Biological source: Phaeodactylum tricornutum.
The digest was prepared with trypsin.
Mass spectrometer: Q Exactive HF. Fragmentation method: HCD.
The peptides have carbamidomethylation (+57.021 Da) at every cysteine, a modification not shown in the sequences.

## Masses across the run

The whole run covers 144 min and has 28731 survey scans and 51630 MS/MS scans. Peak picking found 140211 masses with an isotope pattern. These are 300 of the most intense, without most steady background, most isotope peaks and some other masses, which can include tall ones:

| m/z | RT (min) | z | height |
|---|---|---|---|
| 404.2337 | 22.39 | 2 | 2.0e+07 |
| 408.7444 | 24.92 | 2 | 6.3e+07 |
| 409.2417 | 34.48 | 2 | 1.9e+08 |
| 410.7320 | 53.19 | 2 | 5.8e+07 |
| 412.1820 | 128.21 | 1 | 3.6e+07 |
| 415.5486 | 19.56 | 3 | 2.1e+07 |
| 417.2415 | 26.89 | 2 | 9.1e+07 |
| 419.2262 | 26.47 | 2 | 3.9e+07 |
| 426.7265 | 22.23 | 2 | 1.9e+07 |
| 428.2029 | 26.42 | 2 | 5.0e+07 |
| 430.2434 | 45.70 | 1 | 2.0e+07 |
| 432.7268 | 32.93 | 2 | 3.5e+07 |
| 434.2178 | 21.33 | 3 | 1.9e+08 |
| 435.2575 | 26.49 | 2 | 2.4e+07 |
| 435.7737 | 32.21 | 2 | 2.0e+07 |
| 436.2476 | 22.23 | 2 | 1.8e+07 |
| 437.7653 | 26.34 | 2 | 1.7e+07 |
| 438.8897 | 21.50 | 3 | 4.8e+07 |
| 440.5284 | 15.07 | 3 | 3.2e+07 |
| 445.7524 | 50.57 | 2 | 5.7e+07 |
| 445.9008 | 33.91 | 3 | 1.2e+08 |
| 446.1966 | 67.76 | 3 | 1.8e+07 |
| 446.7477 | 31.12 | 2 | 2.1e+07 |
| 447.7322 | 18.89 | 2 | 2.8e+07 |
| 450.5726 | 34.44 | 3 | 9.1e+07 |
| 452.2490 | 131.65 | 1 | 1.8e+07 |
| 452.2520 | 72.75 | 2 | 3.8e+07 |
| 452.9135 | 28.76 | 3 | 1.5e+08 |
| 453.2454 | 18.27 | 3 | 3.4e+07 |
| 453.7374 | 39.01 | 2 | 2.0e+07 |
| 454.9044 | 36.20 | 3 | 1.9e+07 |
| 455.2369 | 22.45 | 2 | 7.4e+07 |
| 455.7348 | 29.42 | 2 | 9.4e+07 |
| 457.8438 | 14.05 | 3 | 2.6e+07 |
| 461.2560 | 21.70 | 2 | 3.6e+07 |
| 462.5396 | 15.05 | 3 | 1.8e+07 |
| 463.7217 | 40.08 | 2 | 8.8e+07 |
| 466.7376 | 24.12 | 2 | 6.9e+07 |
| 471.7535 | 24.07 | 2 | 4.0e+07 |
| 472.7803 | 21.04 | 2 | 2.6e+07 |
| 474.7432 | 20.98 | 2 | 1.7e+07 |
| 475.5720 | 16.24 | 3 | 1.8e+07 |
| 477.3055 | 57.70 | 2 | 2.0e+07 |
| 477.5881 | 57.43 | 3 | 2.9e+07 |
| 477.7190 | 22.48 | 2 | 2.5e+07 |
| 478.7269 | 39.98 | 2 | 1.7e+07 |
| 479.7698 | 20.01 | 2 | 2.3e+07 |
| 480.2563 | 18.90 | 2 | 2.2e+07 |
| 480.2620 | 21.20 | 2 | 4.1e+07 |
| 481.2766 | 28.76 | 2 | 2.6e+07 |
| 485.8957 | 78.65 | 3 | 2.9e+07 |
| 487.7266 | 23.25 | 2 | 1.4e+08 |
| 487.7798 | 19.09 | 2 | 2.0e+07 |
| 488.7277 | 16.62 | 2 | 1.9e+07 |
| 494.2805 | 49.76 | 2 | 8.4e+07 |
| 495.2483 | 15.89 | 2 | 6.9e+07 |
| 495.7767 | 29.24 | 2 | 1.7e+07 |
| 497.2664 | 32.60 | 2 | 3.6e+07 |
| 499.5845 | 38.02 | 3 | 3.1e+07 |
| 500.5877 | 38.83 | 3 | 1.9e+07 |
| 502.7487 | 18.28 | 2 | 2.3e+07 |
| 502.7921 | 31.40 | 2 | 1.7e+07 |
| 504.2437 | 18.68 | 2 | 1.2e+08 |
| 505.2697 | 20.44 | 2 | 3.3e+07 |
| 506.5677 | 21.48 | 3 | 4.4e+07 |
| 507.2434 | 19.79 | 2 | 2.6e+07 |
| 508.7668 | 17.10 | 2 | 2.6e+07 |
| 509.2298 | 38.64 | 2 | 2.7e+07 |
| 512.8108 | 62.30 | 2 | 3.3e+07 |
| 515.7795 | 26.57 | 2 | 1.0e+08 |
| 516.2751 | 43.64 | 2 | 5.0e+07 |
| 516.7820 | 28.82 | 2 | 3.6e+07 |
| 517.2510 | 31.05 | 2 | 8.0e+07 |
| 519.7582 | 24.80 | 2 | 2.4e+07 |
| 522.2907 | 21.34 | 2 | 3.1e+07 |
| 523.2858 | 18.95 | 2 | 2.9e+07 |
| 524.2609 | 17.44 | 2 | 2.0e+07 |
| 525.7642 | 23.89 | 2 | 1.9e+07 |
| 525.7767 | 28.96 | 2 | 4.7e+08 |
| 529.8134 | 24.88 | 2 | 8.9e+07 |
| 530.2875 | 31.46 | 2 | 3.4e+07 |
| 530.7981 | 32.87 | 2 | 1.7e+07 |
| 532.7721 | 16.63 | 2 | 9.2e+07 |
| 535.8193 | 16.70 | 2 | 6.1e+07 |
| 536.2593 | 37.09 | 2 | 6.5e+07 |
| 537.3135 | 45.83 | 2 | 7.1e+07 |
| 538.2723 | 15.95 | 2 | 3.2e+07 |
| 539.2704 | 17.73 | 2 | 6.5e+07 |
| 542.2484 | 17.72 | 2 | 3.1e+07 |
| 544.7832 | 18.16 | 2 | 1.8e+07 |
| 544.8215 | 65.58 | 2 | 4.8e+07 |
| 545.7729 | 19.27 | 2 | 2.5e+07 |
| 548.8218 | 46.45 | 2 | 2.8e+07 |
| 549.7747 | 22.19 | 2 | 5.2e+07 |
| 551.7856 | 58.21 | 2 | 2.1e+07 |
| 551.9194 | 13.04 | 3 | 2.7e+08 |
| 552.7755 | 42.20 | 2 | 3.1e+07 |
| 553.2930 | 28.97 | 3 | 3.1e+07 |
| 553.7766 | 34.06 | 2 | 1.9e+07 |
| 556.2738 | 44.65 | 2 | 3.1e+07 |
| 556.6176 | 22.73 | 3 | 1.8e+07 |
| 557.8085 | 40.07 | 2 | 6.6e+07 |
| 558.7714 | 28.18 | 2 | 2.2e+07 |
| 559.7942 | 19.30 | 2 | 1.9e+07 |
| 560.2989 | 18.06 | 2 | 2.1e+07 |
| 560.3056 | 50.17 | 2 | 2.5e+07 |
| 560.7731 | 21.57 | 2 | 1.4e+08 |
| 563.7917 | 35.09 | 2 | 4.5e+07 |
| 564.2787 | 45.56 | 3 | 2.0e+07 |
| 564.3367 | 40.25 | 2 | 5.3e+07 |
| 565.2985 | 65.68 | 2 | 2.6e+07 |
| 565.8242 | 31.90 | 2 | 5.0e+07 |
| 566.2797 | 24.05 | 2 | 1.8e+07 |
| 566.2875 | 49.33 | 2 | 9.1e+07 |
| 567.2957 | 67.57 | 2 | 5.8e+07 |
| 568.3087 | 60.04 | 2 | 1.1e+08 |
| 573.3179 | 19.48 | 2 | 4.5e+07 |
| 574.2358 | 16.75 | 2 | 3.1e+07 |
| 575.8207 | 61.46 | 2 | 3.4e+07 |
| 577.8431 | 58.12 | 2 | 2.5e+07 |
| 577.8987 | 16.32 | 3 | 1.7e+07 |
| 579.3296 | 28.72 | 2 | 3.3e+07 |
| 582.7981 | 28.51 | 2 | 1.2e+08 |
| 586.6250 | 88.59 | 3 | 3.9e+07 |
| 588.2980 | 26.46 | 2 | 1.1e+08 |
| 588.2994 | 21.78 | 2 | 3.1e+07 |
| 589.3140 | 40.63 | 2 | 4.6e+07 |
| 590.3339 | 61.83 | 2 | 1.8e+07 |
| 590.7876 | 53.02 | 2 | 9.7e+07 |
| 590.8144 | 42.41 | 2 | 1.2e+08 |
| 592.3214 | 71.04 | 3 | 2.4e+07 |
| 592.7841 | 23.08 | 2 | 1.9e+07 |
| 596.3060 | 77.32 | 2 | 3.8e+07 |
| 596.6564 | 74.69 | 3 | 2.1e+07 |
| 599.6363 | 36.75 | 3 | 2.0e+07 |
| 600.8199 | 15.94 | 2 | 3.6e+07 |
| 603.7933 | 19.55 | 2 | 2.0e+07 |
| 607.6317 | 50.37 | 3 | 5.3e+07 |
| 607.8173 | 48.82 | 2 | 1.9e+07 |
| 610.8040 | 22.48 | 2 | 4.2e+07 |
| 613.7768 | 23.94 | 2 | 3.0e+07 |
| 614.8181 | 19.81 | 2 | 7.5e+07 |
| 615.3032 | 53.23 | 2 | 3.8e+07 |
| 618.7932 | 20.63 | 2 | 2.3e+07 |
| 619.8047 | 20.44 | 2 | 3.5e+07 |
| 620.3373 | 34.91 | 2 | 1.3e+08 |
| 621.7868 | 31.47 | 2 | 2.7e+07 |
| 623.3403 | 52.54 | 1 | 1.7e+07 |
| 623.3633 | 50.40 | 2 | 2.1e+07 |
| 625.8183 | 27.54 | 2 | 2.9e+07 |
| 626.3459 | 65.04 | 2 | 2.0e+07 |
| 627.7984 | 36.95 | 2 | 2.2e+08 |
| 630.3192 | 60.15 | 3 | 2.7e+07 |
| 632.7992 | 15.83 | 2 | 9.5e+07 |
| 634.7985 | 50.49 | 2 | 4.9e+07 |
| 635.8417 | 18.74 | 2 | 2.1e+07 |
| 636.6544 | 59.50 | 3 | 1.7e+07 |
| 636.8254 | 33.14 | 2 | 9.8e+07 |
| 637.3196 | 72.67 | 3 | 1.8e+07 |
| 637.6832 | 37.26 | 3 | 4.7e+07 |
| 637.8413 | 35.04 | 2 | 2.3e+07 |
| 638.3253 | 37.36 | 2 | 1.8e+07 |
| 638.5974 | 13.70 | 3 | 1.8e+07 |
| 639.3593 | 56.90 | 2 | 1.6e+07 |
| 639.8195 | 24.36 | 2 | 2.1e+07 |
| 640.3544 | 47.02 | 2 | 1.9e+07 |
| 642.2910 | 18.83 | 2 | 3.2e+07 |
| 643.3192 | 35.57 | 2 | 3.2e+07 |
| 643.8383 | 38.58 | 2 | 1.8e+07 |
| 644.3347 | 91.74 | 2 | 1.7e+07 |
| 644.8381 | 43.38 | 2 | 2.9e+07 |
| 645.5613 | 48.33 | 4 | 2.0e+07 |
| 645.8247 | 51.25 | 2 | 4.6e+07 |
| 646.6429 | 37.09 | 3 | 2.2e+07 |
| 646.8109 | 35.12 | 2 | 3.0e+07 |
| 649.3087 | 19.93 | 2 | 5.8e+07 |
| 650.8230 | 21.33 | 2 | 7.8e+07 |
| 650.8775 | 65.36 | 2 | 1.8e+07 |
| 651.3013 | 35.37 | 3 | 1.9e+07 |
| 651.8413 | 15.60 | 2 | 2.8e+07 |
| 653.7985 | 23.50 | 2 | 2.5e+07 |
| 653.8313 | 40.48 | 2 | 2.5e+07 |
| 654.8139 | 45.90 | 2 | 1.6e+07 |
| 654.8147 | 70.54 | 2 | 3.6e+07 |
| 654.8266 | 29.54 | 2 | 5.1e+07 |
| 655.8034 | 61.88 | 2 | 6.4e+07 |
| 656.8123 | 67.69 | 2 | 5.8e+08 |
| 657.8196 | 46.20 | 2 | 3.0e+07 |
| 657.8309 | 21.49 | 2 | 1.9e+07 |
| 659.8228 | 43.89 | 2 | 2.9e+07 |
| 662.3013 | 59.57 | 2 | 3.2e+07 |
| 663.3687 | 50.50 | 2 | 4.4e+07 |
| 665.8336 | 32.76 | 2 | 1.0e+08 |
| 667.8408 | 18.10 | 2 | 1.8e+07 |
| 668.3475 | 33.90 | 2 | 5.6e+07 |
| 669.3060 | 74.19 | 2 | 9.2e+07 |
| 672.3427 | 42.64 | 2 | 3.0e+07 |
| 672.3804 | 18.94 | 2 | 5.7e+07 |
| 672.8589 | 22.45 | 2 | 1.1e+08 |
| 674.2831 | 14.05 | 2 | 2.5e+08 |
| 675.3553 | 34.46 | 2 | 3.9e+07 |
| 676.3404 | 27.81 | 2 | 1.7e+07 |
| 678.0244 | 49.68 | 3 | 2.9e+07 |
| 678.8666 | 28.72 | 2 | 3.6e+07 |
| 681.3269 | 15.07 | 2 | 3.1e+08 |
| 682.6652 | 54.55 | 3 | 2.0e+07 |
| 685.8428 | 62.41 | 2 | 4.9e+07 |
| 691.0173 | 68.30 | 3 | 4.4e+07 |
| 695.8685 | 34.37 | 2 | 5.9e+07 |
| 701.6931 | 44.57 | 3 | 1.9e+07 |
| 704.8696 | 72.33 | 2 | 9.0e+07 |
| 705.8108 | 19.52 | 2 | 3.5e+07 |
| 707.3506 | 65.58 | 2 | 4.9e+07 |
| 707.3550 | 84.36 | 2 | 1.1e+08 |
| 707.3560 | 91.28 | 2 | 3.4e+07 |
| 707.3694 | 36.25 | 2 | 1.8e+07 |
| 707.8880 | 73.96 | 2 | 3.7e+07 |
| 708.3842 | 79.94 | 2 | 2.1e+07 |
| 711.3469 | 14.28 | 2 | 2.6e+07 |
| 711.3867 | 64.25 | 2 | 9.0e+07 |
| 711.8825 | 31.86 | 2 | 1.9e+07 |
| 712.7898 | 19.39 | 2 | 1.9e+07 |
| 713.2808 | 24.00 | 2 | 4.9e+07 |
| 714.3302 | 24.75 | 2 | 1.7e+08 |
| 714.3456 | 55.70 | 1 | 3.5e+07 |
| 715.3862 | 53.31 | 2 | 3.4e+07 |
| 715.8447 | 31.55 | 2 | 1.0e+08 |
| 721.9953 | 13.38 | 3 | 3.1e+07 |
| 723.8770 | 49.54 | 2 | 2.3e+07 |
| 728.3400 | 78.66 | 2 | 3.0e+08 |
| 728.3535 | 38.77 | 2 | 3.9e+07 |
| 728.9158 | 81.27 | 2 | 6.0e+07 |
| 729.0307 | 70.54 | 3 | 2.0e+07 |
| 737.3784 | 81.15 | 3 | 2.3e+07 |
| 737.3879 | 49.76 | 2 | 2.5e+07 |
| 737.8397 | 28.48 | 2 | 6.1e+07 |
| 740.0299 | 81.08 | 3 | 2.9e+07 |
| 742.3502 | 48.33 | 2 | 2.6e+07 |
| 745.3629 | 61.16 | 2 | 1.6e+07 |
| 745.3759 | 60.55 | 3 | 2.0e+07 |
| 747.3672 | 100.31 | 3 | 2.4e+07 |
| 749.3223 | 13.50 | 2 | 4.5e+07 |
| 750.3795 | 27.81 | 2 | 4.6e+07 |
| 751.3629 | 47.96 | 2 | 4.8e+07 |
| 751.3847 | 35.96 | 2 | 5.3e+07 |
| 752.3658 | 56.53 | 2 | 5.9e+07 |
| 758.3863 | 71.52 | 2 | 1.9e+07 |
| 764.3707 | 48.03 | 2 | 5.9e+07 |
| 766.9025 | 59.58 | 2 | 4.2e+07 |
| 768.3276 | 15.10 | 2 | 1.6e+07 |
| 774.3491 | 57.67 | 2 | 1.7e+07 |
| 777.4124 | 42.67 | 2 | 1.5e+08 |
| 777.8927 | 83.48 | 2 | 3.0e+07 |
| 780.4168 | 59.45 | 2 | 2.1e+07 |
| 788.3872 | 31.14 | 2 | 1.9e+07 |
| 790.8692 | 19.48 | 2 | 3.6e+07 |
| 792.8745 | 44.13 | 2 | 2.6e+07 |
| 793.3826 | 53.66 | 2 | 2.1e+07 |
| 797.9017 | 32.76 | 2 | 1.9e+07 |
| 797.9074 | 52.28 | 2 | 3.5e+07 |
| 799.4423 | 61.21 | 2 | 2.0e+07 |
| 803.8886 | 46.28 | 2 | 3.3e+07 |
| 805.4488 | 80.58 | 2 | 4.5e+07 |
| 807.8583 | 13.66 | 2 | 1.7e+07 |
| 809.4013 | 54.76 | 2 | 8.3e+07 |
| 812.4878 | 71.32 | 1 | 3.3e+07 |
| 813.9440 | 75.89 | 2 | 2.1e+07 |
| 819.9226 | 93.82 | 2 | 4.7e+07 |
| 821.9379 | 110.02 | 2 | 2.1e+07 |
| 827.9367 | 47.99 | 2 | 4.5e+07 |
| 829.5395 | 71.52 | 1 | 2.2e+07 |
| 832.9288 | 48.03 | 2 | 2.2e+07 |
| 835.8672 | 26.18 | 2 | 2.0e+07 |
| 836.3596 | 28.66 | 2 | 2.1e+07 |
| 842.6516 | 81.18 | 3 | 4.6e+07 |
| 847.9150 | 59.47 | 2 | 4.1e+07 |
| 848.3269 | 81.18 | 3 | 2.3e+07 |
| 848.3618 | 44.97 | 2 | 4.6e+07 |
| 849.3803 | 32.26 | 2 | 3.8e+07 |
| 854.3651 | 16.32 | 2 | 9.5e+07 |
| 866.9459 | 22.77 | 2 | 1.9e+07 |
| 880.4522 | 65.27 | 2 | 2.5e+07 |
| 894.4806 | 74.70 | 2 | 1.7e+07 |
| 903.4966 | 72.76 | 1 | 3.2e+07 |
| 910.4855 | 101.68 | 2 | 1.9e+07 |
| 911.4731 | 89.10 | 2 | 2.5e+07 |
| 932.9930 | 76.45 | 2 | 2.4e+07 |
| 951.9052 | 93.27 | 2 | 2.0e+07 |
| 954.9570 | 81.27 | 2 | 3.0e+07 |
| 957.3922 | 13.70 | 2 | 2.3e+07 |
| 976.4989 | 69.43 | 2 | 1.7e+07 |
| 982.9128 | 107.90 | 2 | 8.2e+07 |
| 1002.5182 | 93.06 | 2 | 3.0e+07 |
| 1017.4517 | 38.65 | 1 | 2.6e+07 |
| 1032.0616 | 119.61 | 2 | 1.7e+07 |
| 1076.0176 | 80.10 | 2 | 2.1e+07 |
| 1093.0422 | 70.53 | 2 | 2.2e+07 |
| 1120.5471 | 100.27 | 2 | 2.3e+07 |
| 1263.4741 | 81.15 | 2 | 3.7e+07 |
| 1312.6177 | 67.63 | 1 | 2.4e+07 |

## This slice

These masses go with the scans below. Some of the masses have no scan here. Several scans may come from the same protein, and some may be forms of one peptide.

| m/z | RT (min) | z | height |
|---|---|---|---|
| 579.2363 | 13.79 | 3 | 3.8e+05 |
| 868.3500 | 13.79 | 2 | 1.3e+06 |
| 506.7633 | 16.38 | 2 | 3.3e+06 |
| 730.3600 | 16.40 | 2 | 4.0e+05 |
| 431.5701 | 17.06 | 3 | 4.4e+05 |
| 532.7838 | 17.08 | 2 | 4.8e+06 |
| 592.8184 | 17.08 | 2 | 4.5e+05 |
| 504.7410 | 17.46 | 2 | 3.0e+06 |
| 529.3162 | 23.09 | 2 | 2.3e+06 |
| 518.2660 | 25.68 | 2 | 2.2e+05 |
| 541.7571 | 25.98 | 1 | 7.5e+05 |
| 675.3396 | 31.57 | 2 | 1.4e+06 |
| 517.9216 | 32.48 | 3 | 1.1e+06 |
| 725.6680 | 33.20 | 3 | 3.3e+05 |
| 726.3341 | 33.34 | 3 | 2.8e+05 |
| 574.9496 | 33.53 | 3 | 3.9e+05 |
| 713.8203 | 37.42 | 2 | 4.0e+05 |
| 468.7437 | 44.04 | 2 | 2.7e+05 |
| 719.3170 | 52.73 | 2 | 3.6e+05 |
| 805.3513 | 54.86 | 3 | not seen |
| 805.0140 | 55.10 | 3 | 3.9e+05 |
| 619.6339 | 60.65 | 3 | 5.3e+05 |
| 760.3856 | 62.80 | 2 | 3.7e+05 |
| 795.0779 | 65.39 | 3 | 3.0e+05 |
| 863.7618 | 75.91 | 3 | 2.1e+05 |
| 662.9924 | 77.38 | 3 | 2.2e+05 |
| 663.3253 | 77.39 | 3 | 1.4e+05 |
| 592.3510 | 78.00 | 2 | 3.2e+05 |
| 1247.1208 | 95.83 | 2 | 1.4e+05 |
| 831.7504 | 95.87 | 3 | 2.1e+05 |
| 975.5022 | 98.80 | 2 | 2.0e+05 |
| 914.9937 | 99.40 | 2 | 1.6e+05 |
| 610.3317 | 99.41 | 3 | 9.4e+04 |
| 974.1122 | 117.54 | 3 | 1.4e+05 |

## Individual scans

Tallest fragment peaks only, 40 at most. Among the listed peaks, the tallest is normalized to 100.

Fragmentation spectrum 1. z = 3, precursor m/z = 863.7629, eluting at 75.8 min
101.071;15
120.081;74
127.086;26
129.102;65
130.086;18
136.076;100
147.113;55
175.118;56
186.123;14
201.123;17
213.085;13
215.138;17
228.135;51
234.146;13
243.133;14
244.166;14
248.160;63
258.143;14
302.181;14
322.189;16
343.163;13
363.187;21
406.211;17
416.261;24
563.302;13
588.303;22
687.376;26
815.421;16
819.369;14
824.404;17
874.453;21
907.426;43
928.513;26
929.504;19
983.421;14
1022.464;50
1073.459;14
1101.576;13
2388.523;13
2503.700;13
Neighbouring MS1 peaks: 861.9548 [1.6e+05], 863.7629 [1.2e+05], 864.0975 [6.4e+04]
Fragment ions: nothing assigned
Proposed peptides: not identified

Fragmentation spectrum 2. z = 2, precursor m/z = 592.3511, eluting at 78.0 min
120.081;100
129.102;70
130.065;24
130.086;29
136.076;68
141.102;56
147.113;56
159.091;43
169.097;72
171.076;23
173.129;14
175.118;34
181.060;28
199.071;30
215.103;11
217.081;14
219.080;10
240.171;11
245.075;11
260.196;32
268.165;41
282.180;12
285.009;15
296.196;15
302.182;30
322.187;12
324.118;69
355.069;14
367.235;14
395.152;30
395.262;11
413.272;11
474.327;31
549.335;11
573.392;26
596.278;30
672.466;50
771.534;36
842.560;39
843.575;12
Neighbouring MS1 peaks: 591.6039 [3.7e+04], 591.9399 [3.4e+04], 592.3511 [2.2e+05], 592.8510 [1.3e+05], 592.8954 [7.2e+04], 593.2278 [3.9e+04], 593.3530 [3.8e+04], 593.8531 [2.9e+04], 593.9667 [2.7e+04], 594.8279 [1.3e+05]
Fragment ions: y1-H2O = 129.102, b3-H2O = 324.118, y1 = 147.113, y6 = 672.466, PAV internal = 268.165, y8 = 842.560, y7 = 771.534, y2 = 260.196, y4 = 474.327, b4-H2O = 395.152, y1-NH3 = 130.086, y5 = 573.392, PAVV internal = 367.235, a2 = 217.081, b2 = 245.075, y8-NH3^2 = 413.272
Proposed peptides:
- EDPAVVVTLLK [firm, 99%]
From: Amine oxidase domain-containing protein (PTTT1_LOCUS54454, A0A8J9SYE4)

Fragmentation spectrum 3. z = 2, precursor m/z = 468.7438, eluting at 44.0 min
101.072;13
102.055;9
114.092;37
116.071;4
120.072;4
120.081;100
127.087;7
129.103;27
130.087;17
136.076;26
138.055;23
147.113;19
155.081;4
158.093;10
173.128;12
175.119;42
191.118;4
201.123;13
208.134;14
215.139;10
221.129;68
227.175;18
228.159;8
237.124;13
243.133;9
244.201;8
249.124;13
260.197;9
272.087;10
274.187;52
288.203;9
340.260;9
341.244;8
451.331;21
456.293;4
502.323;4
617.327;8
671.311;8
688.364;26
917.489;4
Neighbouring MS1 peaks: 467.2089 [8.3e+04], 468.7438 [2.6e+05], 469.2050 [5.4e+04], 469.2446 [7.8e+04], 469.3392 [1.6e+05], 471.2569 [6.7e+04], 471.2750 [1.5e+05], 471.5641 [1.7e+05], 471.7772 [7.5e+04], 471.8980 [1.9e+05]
Fragment ions: immonium F = 120.081, a2 = 221.129, y2 = 274.187, y1 = 175.119, y6 = 688.364, b2 = 249.124, y1-NH3 = 158.093, y5 = 617.327
Proposed peptides:
- TFALDDVR [firm, 98%]
From: Enoyl reductase (ER) domain-containing protein (PTTT1_LOCUS24435, A0A8J9S7J4)

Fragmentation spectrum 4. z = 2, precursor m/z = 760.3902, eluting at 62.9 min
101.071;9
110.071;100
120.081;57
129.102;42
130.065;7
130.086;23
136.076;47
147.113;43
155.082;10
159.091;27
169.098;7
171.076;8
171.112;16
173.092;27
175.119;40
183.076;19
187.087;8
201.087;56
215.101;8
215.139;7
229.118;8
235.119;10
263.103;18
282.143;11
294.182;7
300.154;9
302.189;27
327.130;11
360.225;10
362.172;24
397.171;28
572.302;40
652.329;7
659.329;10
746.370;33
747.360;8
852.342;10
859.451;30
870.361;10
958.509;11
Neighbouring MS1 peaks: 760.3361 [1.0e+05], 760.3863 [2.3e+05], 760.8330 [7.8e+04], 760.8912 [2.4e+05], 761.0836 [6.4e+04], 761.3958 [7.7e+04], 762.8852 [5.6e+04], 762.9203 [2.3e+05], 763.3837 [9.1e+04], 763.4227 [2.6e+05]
Fragment ions: immonium F = 120.081, b2 = 201.087, y1 = 147.113, y1-H2O = 129.102, y5 = 572.302, y7 = 746.370, y8 = 859.451, b4-H2O = 397.171, a2 = 173.092, VDF internal = 362.172, y1-NH3 = 130.086, b2-H2O = 183.076, DF internal = 263.103, AV internal = 171.112, b3-H2O = 282.143, y9 = 958.509, PDN internal = 327.130, y6 = 659.329, y3 = 360.225, b3 = 300.154, VD internal = 215.101
Proposed peptides:
- EAVDFVLSSPDNVK [good, 90%]
From: Dihydroorotase (PTTT1_LOCUS54722, A0A8J9X9I5)

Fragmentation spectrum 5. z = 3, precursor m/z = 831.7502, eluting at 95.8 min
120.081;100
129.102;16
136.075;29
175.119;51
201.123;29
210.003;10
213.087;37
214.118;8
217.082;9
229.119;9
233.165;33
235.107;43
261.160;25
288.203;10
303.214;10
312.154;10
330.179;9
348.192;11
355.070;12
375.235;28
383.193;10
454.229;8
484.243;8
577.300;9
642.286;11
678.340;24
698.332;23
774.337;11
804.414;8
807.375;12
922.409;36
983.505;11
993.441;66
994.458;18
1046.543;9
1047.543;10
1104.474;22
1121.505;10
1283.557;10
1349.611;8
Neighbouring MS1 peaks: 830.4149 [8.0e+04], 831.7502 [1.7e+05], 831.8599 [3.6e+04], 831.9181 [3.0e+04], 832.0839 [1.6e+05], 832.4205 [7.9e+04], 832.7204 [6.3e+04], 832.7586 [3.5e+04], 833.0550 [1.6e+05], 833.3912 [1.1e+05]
Fragment ions: immonium F = 120.081, y9 = 993.441, y1 = 175.119, PD internal = 213.087, y8 = 922.409, a2 = 233.165, LS internal = 201.123, y3 = 375.235, b2 = 261.160, y6 = 678.340, y10-NH3 = 1104.474, y7 = 807.375, b3 = 348.192, y10 = 1121.505, DT internal = 217.082, DL internal = 229.119, b3-H2O = 330.179, y5 = 577.300, y12 = 1349.611
Proposed peptides:
- FLSITPDTGLVDLQADETSDTVR [firm, 99%]
From: Uncharacterized protein (PTTT1_LOCUS8978, A0A8J9TFS5)

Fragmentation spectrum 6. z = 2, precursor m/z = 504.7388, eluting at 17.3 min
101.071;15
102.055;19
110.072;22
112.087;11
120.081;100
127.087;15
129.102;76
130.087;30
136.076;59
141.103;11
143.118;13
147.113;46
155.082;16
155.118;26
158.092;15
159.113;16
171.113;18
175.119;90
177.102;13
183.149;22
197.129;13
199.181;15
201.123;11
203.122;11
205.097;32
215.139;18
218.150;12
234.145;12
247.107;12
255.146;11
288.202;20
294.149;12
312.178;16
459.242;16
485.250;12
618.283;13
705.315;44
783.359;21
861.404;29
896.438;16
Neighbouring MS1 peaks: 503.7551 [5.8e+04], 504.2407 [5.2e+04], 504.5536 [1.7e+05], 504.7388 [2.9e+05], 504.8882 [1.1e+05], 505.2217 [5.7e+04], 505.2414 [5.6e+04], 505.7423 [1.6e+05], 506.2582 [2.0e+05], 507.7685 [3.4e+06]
Fragment ions: immonium F = 120.081, y1 = 175.119, y6 = 705.315, b2 = 205.097, y8 = 861.404, immonium E = 102.055, immonium Q = 101.071, y1-NH3 = 158.092, a2 = 177.102, y5 = 618.283, y4-H2O = 485.250, immonium R-NH3 = 112.087
Proposed peptides:
- FGVSDEQAR [firm, 99%]
From: Uncharacterized protein (PTTT1_LOCUS8978, A0A8J9TFS5)

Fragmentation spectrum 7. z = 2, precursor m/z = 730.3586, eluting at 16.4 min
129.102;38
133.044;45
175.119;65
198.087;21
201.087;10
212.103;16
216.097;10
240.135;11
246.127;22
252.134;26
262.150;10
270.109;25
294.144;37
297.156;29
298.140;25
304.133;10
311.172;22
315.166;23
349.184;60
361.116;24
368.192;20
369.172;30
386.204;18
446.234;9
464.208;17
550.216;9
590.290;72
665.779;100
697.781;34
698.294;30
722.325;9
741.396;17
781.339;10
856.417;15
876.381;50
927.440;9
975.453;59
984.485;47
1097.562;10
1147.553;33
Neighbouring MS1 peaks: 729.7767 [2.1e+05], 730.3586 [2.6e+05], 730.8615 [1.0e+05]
Fragment ions: y6 = 590.290, y1 = 175.119, y3 = 349.184, y10 = 975.453, y9 = 876.381, b3-H2O = 297.156, b3-NH3 = 298.140, b3 = 315.166, b2-H2O = 198.087, b4-H2O = 368.192, b4 = 386.204, y2 = 262.150, b2 = 216.097, y4 = 446.234
Proposed peptides:
- QSVAVVGDNGSPSSR [firm, 99%]
From: Uncharacterized protein (PHATRDRAFT_14760, B7G5U0)

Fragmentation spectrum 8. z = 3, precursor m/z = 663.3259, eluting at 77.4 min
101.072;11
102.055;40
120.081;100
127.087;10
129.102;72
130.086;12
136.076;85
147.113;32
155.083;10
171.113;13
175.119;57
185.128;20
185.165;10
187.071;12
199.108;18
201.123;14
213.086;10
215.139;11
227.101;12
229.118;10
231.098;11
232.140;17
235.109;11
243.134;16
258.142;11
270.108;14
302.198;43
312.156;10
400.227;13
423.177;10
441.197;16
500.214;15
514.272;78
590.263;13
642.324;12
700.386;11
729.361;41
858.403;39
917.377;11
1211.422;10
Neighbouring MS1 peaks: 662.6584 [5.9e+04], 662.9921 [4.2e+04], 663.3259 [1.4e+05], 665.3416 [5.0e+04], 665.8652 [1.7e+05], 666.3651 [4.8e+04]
Fragment ions: immonium F = 120.081, y6 = 514.272, y1 = 175.119, y8 = 729.361, immonium E = 102.055, y9 = 858.403, y4 = 400.227, b2 = 171.113, y7 = 642.324, immonium Q = 101.072
Proposed peptides:
- IGPEEFQDVLESQGGPGAR with an M+2 precursor [good, 90%]
From: Amine oxidase domain-containing protein (PTTT1_LOCUS54454, A0A8J9SYE4)

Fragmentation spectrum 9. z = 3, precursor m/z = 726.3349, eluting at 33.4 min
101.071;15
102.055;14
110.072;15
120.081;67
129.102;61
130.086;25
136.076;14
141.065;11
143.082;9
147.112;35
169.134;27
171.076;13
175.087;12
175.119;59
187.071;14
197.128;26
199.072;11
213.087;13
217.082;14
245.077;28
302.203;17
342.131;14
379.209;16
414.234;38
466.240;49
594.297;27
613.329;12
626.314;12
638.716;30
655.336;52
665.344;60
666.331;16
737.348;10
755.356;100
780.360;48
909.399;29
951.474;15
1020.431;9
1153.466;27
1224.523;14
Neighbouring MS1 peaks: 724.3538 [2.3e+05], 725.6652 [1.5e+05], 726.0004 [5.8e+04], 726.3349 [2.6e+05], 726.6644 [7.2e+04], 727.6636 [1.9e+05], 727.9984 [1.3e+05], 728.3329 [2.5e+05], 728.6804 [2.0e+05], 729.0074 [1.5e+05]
Fragment ions: b7 = 755.356, immonium F = 120.081, y6 = 665.344, y1 = 175.119, y4 = 466.240, y7 = 780.360, b4 = 414.234, y8 = 909.399, DE internal = 245.077, y10 = 1153.466, y5 = 594.297, PV-CO internal = 169.134, PV internal = 197.128, y3 = 379.209, immonium Q = 101.071, b9 = 951.474, immonium E = 102.055, PDE internal = 342.131, AD internal = 187.071, y11 = 1224.523, DE-CO internal = 217.082, DP internal = 213.087, b6 = 626.314, b7-H2O = 737.348, y9-H2O = 1020.431
Proposed peptides:
- KAVDPDEPVADEEDAQSGFR with an M+2 precursor [firm, 99%]
From: Cell division protein FtsZ (PHATRDRAFT_56595, B7G5F6)

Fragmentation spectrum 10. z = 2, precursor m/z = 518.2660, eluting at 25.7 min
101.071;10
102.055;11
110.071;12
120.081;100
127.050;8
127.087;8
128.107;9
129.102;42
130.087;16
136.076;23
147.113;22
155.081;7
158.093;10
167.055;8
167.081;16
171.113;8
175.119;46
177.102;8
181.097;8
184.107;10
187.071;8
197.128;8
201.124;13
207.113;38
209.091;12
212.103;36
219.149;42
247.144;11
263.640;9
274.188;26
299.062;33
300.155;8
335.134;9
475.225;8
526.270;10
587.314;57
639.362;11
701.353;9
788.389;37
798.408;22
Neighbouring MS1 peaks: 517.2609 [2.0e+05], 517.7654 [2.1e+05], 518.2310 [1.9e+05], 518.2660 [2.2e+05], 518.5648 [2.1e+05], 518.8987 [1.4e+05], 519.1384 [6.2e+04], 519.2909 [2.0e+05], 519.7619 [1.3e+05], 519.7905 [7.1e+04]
Fragment ions: immonium F = 120.081, y1 = 175.119, a2 = 219.149, y7 = 788.389, immonium E = 102.055, b2 = 247.144, y1-NH3 = 158.093, VAE internal = 300.155, y4 = 475.225
Proposed peptides:
- FVAEIENGR with an M+1 precursor [speculative, 25%]
- TVLHYSGMK [speculative, 20%]
From: Methyltransferase type 11 domain-containing protein (PTTT1_LOCUS38853, A0A8J9T298), if the peptide is right

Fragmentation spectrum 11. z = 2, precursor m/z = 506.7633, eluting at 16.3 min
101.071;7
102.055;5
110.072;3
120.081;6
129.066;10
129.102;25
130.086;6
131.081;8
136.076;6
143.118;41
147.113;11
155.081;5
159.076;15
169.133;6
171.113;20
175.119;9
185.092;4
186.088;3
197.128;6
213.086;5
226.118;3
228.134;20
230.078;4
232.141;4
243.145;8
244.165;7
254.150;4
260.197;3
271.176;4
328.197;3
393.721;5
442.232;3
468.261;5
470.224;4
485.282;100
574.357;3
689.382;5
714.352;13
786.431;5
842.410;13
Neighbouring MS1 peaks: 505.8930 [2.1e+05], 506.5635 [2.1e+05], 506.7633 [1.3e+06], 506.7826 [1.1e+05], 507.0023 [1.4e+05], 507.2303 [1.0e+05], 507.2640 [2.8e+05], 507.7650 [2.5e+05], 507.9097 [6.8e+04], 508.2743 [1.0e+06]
Fragment ions: y5 = 485.282, a2 = 143.118, b3 = 228.134, b2 = 171.113, y8 = 714.352, y10 = 842.410, GA internal = 129.066, y1 = 175.119, GA-CO internal = 101.071, DP internal = 213.086, PG internal = 155.081, DP-CO internal = 185.092, y2 = 232.141, PGV internal = 254.150, GGD internal = 230.078, GAG internal = 186.088
Proposed peptides:
- GLGAGGDPGVGR [firm, 99%]
From: Cell division protein FtsZ (PHATRDRAFT_56595, B7G5F6)

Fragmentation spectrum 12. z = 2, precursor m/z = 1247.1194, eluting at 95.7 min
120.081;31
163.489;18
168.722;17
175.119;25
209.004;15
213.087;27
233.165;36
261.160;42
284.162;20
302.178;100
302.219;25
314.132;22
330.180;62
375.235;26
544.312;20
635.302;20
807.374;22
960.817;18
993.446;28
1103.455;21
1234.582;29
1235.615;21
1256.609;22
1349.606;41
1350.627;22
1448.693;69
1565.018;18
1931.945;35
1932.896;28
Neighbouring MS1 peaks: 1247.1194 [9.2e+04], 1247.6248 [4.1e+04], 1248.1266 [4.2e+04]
The same neutral mass as scan 5, at another charge and at about the same time. Shared peaks include that scan's b2, y1, y3, y7, y9 and y12.
Fragment ions: y13 = 1448.693, b3-H2O = 330.180, b2 = 261.160, y12 = 1349.606, a2 = 233.165, y18 = 1931.945, immonium F = 120.081, y11 = 1234.582, y9 = 993.446, PD internal = 213.087, y3 = 375.235, y1 = 175.119, TPD internal = 314.132, y7 = 807.374, b5-H2O = 544.312
Proposed peptides:
- FLSITPDTGLVDLQADETSDTVR [good, 90%]
From: Uncharacterized protein (PTTT1_LOCUS8978, A0A8J9TFS5)

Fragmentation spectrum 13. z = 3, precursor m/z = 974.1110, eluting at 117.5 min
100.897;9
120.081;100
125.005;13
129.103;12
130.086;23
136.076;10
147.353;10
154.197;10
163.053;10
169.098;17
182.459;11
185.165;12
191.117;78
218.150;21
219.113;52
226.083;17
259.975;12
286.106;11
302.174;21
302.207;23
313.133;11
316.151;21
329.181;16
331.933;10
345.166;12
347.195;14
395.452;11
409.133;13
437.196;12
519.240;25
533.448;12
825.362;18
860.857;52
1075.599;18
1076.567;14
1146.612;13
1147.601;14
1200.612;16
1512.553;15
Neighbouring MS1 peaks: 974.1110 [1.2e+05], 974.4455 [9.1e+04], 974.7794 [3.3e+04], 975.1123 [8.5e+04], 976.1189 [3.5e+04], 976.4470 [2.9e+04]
Fragment ions: nothing assigned
Proposed peptides: unknown

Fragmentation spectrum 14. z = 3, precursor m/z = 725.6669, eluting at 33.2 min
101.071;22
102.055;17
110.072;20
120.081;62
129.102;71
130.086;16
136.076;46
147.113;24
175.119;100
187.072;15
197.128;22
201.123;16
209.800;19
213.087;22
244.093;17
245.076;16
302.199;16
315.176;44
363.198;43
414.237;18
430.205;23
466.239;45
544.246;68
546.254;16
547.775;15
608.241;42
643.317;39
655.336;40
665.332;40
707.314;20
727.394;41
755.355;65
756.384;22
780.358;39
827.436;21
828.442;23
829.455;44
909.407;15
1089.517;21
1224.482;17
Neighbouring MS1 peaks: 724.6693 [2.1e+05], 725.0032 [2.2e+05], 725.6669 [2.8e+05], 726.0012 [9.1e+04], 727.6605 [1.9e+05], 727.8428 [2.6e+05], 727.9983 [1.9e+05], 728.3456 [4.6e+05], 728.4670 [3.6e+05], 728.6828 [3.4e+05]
Fragment ions: y1 = 175.119, b7 = 755.355, immonium F = 120.081, y4 = 466.239, y6 = 665.332, y7 = 780.358, immonium Q = 101.071, b4 = 414.237, immonium E = 102.055, y8 = 909.407
Proposed peptides:
- KAVDPDEPVADEEDAQSGFR [good, 90%]
From: Cell division protein FtsZ (PHATRDRAFT_56595, B7G5F6)

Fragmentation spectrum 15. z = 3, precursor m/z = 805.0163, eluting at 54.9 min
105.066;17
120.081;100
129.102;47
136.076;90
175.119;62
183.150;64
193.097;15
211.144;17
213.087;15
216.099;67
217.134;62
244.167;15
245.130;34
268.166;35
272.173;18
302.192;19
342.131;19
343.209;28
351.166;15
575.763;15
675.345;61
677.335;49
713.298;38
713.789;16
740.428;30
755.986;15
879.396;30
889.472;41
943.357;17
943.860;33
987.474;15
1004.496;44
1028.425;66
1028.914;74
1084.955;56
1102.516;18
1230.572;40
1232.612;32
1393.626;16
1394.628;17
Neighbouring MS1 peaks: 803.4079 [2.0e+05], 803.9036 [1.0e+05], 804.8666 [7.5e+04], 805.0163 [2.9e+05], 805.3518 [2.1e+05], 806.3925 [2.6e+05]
Fragment ions: immonium F = 120.081, y18^2 = 1028.425, a2 = 217.134, y1 = 175.119, y19^2 = 1084.955, y6 = 677.335, y12^2 = 713.298, PLG internal = 268.166, b2 = 245.130, y16^2 13C = 943.860, y8 = 879.396, y16^2 = 943.357, y20^3 = 755.986, y10^2 = 575.763
Proposed peptides:
- FPLGLCQGDCDRDSDCAGTLR [good, 90%]
From: Uncharacterized protein (PHATRDRAFT_14760, B7G5U0)

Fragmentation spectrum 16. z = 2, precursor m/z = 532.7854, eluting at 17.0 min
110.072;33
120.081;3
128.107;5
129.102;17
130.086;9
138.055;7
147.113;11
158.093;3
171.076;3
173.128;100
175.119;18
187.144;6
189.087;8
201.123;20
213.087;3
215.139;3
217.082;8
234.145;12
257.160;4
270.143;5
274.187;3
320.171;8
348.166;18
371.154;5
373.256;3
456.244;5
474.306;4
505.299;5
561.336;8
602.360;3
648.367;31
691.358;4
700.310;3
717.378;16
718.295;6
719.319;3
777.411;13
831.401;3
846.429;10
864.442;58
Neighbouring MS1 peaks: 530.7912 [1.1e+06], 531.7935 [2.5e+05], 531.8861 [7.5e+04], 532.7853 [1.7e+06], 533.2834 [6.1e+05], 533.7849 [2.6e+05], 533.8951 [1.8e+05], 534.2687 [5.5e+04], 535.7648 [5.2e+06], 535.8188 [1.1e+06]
Fragment ions: a2 = 173.128, y8 = 864.442, b2 = 201.123, y1 = 175.119, y7 = 777.411, y8-H2O = 846.429, SE-CO internal = 189.087, y5 = 561.336, SE internal = 217.082, b3-H2O = 270.143, y4 = 474.306, y2-NH3 = 257.160, y1-NH3 = 158.093, y2 = 274.187
Proposed peptides:
- LSSSESVTVR [firm, 98%]
From: N-acetyltransferase domain-containing protein (PHATRDRAFT_47255, B7G3R3)

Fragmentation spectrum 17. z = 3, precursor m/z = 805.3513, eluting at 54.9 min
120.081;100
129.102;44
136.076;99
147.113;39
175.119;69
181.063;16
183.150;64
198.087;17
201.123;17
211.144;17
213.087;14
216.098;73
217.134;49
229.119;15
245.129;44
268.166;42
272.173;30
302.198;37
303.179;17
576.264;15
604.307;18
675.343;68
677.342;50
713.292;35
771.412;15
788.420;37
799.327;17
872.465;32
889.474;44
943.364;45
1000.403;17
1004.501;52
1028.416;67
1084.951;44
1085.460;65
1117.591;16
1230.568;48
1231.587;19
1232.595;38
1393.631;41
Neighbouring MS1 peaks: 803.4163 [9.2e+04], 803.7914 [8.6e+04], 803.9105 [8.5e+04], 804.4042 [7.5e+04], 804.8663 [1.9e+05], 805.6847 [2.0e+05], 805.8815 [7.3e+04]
Fragment ions: immonium F = 120.081, y1 = 175.119, y18^2 = 1028.416, y19^2 13C = 1085.460, y6 = 677.342, a2 = 217.134, y16^2 = 943.364, b2 = 245.129, y19^2 = 1084.951, PLG internal = 268.166, y12^2 = 713.292, y14^2 = 799.327
Proposed peptides:
- FPLGLCQGDCDRDSDCAGTLR with an M+1 precursor [good, 90%]
From: Uncharacterized protein (PHATRDRAFT_14760, B7G5U0)

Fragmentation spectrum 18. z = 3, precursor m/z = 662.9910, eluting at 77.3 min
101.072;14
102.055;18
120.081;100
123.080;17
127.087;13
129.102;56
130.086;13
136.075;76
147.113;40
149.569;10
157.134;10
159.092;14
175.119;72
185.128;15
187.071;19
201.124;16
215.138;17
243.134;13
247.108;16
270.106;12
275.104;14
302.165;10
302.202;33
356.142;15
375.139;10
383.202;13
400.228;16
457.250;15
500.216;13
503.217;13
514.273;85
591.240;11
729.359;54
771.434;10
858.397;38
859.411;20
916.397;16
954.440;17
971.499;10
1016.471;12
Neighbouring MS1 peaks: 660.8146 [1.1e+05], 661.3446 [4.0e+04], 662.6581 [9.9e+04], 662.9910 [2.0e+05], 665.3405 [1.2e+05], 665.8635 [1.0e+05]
Fragment ions: immonium F = 120.081, y6 = 514.273, y1 = 175.119, y8 = 729.359, y9 = 858.397, immonium E = 102.055, LE-CO internal = 215.138, b8 = 916.397, y4 = 400.228, PEE internal = 356.142, y5 = 457.250, immonium Q = 101.072, LE internal = 243.134, y4-NH3 = 383.202, y10 = 971.499
Proposed peptides:
- IGPEEFQDVLESQGGPGAR with an M+1 precursor [good, 90%]
From: Amine oxidase domain-containing protein (PTTT1_LOCUS54454, A0A8J9SYE4)

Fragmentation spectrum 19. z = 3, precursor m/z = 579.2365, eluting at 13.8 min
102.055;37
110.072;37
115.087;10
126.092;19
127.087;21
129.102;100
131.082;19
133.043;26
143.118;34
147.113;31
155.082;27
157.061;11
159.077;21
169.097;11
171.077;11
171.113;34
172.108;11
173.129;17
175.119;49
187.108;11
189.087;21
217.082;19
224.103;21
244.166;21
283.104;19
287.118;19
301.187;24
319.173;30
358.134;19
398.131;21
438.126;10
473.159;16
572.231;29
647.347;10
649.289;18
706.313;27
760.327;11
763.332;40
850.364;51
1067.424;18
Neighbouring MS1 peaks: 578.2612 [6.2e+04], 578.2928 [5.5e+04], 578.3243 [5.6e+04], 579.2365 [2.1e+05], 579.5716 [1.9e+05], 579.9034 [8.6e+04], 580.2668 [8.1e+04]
Fragment ions: y9 = 850.364, y1 = 175.119, y8 = 763.332, immonium E = 102.055, y3 = 319.173, b6 = 572.231, y7 = 706.313, immonium C(cam) = 133.043, b4 = 358.134, y6 = 649.289, y11 = 1067.424, b5 = 473.159
Proposed peptides:
- N(deam)GGQDVPGCSGGSNEGSR [good, 90%]
From: Uncharacterized protein (PHATRDRAFT_14760, B7G5U0)

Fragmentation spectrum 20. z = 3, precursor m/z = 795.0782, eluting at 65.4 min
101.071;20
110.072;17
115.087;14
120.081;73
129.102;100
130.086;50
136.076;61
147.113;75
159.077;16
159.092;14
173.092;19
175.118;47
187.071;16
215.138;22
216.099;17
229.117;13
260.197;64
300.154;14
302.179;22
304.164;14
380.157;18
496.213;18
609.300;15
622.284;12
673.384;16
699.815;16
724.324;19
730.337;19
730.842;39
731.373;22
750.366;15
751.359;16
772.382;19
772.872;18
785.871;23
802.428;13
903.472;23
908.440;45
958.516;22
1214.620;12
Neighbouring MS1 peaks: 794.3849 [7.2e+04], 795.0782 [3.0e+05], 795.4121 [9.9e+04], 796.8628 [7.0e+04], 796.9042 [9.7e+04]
Fragment ions: y1-H2O = 129.102, y1 = 147.113, y2 = 260.197, y1-NH3 = 130.086, b9 = 908.440, y9 = 903.472, b14-H2O^2 = 731.373, b7 = 724.324, b5 = 496.213, immonium H = 110.072, y7 = 673.384, b6 = 609.300, a2 = 115.087, LDA internal = 300.154, y8 = 802.428
Proposed peptides:
- AATDHLDALINTDKTEGGIADLK with an M+1 precursor [good, 90%]
From: Amine oxidase domain-containing protein (PTTT1_LOCUS54454, A0A8J9SYE4)

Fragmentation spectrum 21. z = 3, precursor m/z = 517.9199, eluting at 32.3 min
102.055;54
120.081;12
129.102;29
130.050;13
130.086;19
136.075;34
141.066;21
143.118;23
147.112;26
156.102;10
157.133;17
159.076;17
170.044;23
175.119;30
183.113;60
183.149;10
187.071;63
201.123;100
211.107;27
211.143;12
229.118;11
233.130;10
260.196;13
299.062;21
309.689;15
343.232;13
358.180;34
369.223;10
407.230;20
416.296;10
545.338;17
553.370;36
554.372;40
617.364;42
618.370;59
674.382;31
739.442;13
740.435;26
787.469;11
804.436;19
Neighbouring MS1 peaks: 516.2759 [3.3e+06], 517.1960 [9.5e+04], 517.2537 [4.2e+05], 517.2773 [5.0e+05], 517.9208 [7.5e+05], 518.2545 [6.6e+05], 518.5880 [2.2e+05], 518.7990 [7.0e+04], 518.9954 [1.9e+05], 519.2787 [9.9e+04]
Fragment ions: immonium E = 102.055, y5 = 674.382, y1-H2O = 129.102, y1 = 147.112, y1-NH3 = 130.086, y4 = 545.338, y6 = 787.469, y3 = 416.296
Proposed peptides:
- M(ox)M(ox)QAEAAIEELRK [good, 90%]
From: Cell division protein FtsZ (PHATRDRAFT_56595, B7G5F6)

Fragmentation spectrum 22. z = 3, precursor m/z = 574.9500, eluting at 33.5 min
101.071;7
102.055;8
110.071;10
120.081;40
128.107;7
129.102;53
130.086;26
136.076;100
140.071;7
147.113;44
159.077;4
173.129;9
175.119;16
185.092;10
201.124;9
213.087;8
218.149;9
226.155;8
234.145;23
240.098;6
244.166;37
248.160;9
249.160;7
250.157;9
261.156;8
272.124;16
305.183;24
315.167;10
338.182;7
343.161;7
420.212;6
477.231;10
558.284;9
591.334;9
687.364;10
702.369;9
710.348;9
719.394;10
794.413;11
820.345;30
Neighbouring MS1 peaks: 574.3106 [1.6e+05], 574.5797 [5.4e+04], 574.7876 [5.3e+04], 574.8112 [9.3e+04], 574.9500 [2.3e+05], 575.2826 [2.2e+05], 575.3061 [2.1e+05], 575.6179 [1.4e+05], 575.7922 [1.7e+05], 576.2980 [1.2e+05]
Fragment ions: immonium Y = 136.076, y1-H2O = 129.102, y1 = 147.113, y2 = 244.166, y1-NH3 = 130.086, LNS internal = 315.167, y6 = 687.364, immonium H = 110.071, a2 = 173.129, b7 = 710.348, b2 = 201.124, immonium E = 102.055, y2-H2O = 226.155, b3 = 338.182
Proposed peptides:
- ISHVDTGYYLNSEPK [good, 90%]
From: MIR domain-containing protein (PTTT1_LOCUS23279, A0A8J9S5C5)

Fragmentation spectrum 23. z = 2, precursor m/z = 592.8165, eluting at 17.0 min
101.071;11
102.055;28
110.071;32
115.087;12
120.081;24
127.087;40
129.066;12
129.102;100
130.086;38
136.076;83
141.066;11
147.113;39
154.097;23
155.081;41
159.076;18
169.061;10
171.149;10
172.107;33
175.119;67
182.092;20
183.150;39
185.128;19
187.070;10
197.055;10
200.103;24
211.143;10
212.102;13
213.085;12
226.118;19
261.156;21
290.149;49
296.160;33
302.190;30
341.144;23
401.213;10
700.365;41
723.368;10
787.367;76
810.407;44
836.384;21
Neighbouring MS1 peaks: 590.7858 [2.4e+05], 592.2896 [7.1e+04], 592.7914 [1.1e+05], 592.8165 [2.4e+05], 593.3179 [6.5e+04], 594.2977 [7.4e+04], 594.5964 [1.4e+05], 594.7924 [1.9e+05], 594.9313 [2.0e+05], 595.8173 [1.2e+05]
Fragment ions: y1-H2O = 129.102, y6 = 700.365, y1 = 147.113, y1-NH3 = 130.086, a2 = 172.107, b3-NH3 = 296.160, b2 = 200.103, PDQ internal = 341.144, y2 = 261.156, b2-H2O = 182.092, a1 = 101.071, y7^2 = 401.213
Proposed peptides:
- QALATPDQVNK [good, 90%]
From: Aldehyde dehydrogenase domain-containing protein (PTTT1_LOCUS24567, A0A8J9X494)

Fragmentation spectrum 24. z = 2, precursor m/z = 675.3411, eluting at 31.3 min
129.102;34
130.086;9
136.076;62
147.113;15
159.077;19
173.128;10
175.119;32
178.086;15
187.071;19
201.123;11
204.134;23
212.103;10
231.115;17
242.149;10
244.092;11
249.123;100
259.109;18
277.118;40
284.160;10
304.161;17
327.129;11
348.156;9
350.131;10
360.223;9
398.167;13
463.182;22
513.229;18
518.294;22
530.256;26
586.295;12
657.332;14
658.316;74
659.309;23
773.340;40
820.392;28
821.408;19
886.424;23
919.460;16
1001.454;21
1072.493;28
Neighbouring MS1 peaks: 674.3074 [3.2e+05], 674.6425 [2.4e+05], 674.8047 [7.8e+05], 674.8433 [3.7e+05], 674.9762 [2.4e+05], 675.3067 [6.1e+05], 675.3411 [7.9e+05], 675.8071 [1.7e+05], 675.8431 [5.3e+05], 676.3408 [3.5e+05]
Fragment ions: y1-H2O = 129.102, y2 = 204.134, y6 = 518.294, b2 = 187.071, a2 = 159.077, y1 = 147.113, b5-H2O = 398.167, b4-H2O = 327.129, b3 = 244.092, y4 = 360.223, y1-NH3 = 130.086
Proposed peptides:
- DAGTALM(ox)GVGTGVGK [firm, 99%]
From: Cell division protein FtsZ (PHATRDRAFT_56595, B7G5F6)

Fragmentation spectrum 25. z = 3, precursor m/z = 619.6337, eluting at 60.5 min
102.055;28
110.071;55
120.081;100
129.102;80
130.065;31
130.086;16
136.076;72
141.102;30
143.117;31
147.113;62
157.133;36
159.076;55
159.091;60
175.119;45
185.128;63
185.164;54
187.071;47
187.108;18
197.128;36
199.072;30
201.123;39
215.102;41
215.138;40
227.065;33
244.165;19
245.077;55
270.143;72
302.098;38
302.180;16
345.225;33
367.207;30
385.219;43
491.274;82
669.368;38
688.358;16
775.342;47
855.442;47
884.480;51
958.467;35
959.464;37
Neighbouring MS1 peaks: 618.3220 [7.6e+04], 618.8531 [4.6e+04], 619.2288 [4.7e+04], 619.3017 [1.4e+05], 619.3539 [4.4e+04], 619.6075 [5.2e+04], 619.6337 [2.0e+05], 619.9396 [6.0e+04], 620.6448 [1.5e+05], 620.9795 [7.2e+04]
Fragment ions: y1-H2O = 129.102, y1 = 147.113, immonium W = 159.091, b2 = 245.077, immonium H = 110.071, y7 = 855.442, y3 = 385.219, DAD internal = 302.098, y6 = 669.368, b2-H2O = 227.065, y3-H2O = 367.207, a1 = 102.055, y1-NH3 = 130.086
Proposed peptides:
- EDLVDADATAWANVHTK with an M+1 precursor [good, 90%]
From: Uncharacterized protein (PTTT1_LOCUS8978, A0A8J9TFS5)

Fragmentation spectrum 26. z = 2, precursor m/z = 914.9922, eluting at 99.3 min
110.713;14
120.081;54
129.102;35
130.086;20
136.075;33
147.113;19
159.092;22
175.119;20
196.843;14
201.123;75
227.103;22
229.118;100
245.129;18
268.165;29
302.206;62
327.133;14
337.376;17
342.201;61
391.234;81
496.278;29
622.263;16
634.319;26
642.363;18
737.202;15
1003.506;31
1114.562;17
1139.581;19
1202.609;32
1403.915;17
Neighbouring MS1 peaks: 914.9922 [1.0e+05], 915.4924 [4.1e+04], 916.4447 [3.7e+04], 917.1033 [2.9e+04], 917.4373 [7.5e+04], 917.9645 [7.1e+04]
Fragment ions: b2 = 229.118, y3 = 391.234, a2 = 201.123, b3 = 342.201, immonium F = 120.081, y1-H2O = 129.102, y11 = 1202.609, b5-H2O = 496.278, y5 = 634.319, EP internal = 227.103, y1-NH3 = 130.086, y1 = 147.113, PF internal = 245.129, y10-NH3 = 1114.562
Proposed peptides:
- DLIATLAQGQALNEPFK [good, 90%]
From: Amine oxidase domain-containing protein (PTTT1_LOCUS54454, A0A8J9SYE4)

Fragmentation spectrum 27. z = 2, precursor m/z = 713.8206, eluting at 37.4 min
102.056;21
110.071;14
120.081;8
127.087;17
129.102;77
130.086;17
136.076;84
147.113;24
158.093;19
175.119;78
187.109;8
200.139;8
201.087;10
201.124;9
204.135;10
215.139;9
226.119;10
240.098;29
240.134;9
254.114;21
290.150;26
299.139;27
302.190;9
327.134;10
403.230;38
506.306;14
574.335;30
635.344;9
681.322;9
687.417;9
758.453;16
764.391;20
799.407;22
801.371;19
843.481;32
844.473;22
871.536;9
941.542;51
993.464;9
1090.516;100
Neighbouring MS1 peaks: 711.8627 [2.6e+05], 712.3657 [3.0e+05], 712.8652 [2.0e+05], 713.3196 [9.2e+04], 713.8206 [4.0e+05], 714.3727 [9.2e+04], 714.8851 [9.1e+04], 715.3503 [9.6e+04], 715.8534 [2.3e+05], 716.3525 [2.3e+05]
Fragment ions: y9 = 1090.516, y1 = 175.119, immonium E = 102.056, y6 = 764.391, y1-NH3 = 158.093, y4 = 506.306, y5 = 635.344, y8 = 993.464, parent-CH4SO^2 = 681.322, immonium F = 120.081
Proposed peptides:
- STM(ox)PNDEEFALR with an M+1 precursor [firm, 99%]
From: Aldehyde dehydrogenase domain-containing protein (PTTT1_LOCUS24567, A0A8J9X494)

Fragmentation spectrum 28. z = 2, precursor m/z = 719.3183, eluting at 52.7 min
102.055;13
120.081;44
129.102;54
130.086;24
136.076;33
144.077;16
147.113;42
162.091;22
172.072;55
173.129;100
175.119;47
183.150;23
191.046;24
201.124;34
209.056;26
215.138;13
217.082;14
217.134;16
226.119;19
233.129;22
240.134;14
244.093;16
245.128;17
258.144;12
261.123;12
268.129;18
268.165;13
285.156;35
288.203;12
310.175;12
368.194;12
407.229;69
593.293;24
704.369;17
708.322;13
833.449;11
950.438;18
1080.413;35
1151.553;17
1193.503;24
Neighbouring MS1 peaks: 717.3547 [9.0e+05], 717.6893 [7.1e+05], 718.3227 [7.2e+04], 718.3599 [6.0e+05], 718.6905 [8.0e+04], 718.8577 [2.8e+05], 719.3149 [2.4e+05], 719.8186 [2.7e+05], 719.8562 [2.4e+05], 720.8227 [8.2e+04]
Fragment ions: y1 = 175.119, immonium F = 120.081, y9 = 1080.413, y10 = 1193.503, b2 = 245.128, a2 = 217.134
Proposed peptides:
- FPLGLCQGDCDR [good, 90%]
From: Uncharacterized protein (PHATRDRAFT_14760, B7G5U0)

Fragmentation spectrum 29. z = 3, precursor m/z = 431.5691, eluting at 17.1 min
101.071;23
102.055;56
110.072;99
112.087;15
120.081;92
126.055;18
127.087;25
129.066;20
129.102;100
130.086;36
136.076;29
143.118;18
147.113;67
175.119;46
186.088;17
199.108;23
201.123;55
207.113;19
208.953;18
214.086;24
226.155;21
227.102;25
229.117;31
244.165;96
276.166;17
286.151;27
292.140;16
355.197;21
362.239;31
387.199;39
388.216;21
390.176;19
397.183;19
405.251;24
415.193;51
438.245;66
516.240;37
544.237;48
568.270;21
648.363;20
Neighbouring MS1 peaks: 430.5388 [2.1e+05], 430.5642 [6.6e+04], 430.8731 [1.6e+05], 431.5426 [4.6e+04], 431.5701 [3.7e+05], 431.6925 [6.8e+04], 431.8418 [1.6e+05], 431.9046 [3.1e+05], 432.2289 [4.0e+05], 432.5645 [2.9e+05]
Fragment ions: y1-H2O = 129.102, immonium H = 110.072, y1 = 147.113, y4 = 438.245, immonium E = 102.055, a2 = 201.123, y1-NH3 = 130.086, b2 = 229.117, immonium Q = 101.071, GAG internal = 186.088, y5^2 = 276.166, PGH internal = 292.140
Proposed peptides:
- VEVGAGQTLPGHK [fair, 75%]
From: Amine oxidase domain-containing protein (PTTT1_LOCUS54454, A0A8J9SYE4), if the peptide is right

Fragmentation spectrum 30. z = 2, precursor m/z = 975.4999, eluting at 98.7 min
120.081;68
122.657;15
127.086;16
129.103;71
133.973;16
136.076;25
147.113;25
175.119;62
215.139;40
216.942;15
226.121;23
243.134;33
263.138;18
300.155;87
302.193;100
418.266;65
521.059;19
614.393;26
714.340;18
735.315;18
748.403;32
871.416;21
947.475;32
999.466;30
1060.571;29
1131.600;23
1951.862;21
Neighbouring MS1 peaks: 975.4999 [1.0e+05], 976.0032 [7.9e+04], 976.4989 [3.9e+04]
Fragment ions: b3 = 300.155, y1-H2O = 129.103, immonium F = 120.081, y4 = 418.266, a2 = 215.139, b2 = 243.134, y9 = 947.475, y10 = 1060.571, y1 = 147.113, y11 = 1131.600
Proposed peptides:
- IEGVSFWALNTDAQALSK [good, 90%]
From: Cell division protein FtsZ (PHATRDRAFT_56595, B7G5F6)

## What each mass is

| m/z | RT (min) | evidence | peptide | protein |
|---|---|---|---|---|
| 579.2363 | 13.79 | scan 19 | N(deam)GGQDVPGCSGGSNEGSR | Uncharacterized protein (B7G5U0) |
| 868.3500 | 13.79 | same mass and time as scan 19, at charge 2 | N(deam)GGQDVPGCSGGSNEGSR | Uncharacterized protein (B7G5U0) |
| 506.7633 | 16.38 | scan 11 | GLGAGGDPGVGR | Cell division protein FtsZ (B7G5F6) |
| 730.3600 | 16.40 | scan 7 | QSVAVVGDNGSPSSR | Uncharacterized protein (B7G5U0) |
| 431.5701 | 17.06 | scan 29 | VEVGAGQTLPGHK (uncertain) | Amine oxidase domain-containing protein (A0A8J9SYE4), if the peptide is right |
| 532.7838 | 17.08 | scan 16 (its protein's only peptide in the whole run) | LSSSESVTVR | N-acetyltransferase domain-containing protein (B7G3R3) (rests on one peptide) |
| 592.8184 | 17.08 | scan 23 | QALATPDQVNK | Aldehyde dehydrogenase domain-containing protein (A0A8J9X494) |
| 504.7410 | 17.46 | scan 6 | FGVSDEQAR | Uncharacterized protein (A0A8J9TFS5) |
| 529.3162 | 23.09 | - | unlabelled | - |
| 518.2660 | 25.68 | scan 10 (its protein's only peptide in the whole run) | FVAEIENGR with an M+1 precursor (only a guess) | Methyltransferase type 11 domain-containing protein (A0A8J9T298), if the peptide is right (rests on one peptide) |
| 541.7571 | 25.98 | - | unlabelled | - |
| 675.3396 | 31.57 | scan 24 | DAGTALM(ox)GVGTGVGK | Cell division protein FtsZ (B7G5F6) |
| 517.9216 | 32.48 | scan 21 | M(ox)M(ox)QAEAAIEELRK | Cell division protein FtsZ (B7G5F6) |
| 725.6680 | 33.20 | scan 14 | KAVDPDEPVADEEDAQSGFR | Cell division protein FtsZ (B7G5F6) |
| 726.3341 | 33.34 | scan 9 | KAVDPDEPVADEEDAQSGFR with an M+2 precursor | Cell division protein FtsZ (B7G5F6) |
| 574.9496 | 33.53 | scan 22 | ISHVDTGYYLNSEPK | MIR domain-containing protein (A0A8J9S5C5) |
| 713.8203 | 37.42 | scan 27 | STM(ox)PNDEEFALR with an M+1 precursor | Aldehyde dehydrogenase domain-containing protein (A0A8J9X494) |
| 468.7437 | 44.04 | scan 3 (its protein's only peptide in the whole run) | TFALDDVR | Enoyl reductase (ER) domain-containing protein (A0A8J9S7J4) (rests on one peptide) |
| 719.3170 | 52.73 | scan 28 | FPLGLCQGDCDR | Uncharacterized protein (B7G5U0) |
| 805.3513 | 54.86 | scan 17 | FPLGLCQGDCDRDSDCAGTLR with an M+1 precursor | Uncharacterized protein (B7G5U0) |
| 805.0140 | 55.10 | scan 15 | FPLGLCQGDCDRDSDCAGTLR | Uncharacterized protein (B7G5U0) |
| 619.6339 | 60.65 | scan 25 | EDLVDADATAWANVHTK with an M+1 precursor | Uncharacterized protein (A0A8J9TFS5) |
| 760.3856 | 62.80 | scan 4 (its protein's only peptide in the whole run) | EAVDFVLSSPDNVK | Dihydroorotase (A0A8J9X9I5) (rests on one peptide) |
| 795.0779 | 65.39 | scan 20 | AATDHLDALINTDKTEGGIADLK with an M+1 precursor | Amine oxidase domain-containing protein (A0A8J9SYE4) |
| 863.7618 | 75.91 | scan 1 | unlabelled | - |
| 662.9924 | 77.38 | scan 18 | IGPEEFQDVLESQGGPGAR with an M+1 precursor | Amine oxidase domain-containing protein (A0A8J9SYE4) |
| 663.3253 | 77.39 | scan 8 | IGPEEFQDVLESQGGPGAR with an M+2 precursor | Amine oxidase domain-containing protein (A0A8J9SYE4) |
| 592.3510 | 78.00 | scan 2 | EDPAVVVTLLK | Amine oxidase domain-containing protein (A0A8J9SYE4) |
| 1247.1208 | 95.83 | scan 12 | FLSITPDTGLVDLQADETSDTVR | Uncharacterized protein (A0A8J9TFS5) |
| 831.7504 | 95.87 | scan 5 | FLSITPDTGLVDLQADETSDTVR | Uncharacterized protein (A0A8J9TFS5) |
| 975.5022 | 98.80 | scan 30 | IEGVSFWALNTDAQALSK | Cell division protein FtsZ (B7G5F6) |
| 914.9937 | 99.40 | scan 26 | DLIATLAQGQALNEPFK | Amine oxidase domain-containing protein (A0A8J9SYE4) |
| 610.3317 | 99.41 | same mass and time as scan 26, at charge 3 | DLIATLAQGQALNEPFK | Amine oxidase domain-containing protein (A0A8J9SYE4) |
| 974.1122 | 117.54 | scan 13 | unlabelled | - |

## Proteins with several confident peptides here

- Scans 2, 8, 18, 20 and 26: 4 peptides of Amine oxidase domain-containing protein (PTTT1_LOCUS54454, A0A8J9SYE4). These scans cover residues 158-176, 203-213, 217-233 and 367-389 of its 598 residues. Scan 29 may belong here too.
- Scans 5, 6, 12 and 25: 3 peptides of Uncharacterized protein (PTTT1_LOCUS8978, A0A8J9TFS5). These scans cover residues 130-152, 214-230 and 252-260 of its 284 residues.
- Scans 7, 15, 17, 19 and 28: 4 peptides of Uncharacterized protein (PHATRDRAFT_14760, B7G5U0). These scans cover residues 157-192 and 285-302 of its 415 residues.
- Scans 9, 11, 14, 21, 24 and 30: 5 peptides of Cell division protein FtsZ (PHATRDRAFT_56595, B7G5F6). These scans cover residues 94-111, 127-138, 204-216, 280-294 and 431-450 of its 459 residues.
- Scans 23 and 27: 2 peptides of Aldehyde dehydrogenase domain-containing protein (PTTT1_LOCUS24567, A0A8J9X494). These scans cover residues 29-39 and 627-638 of its 650 residues.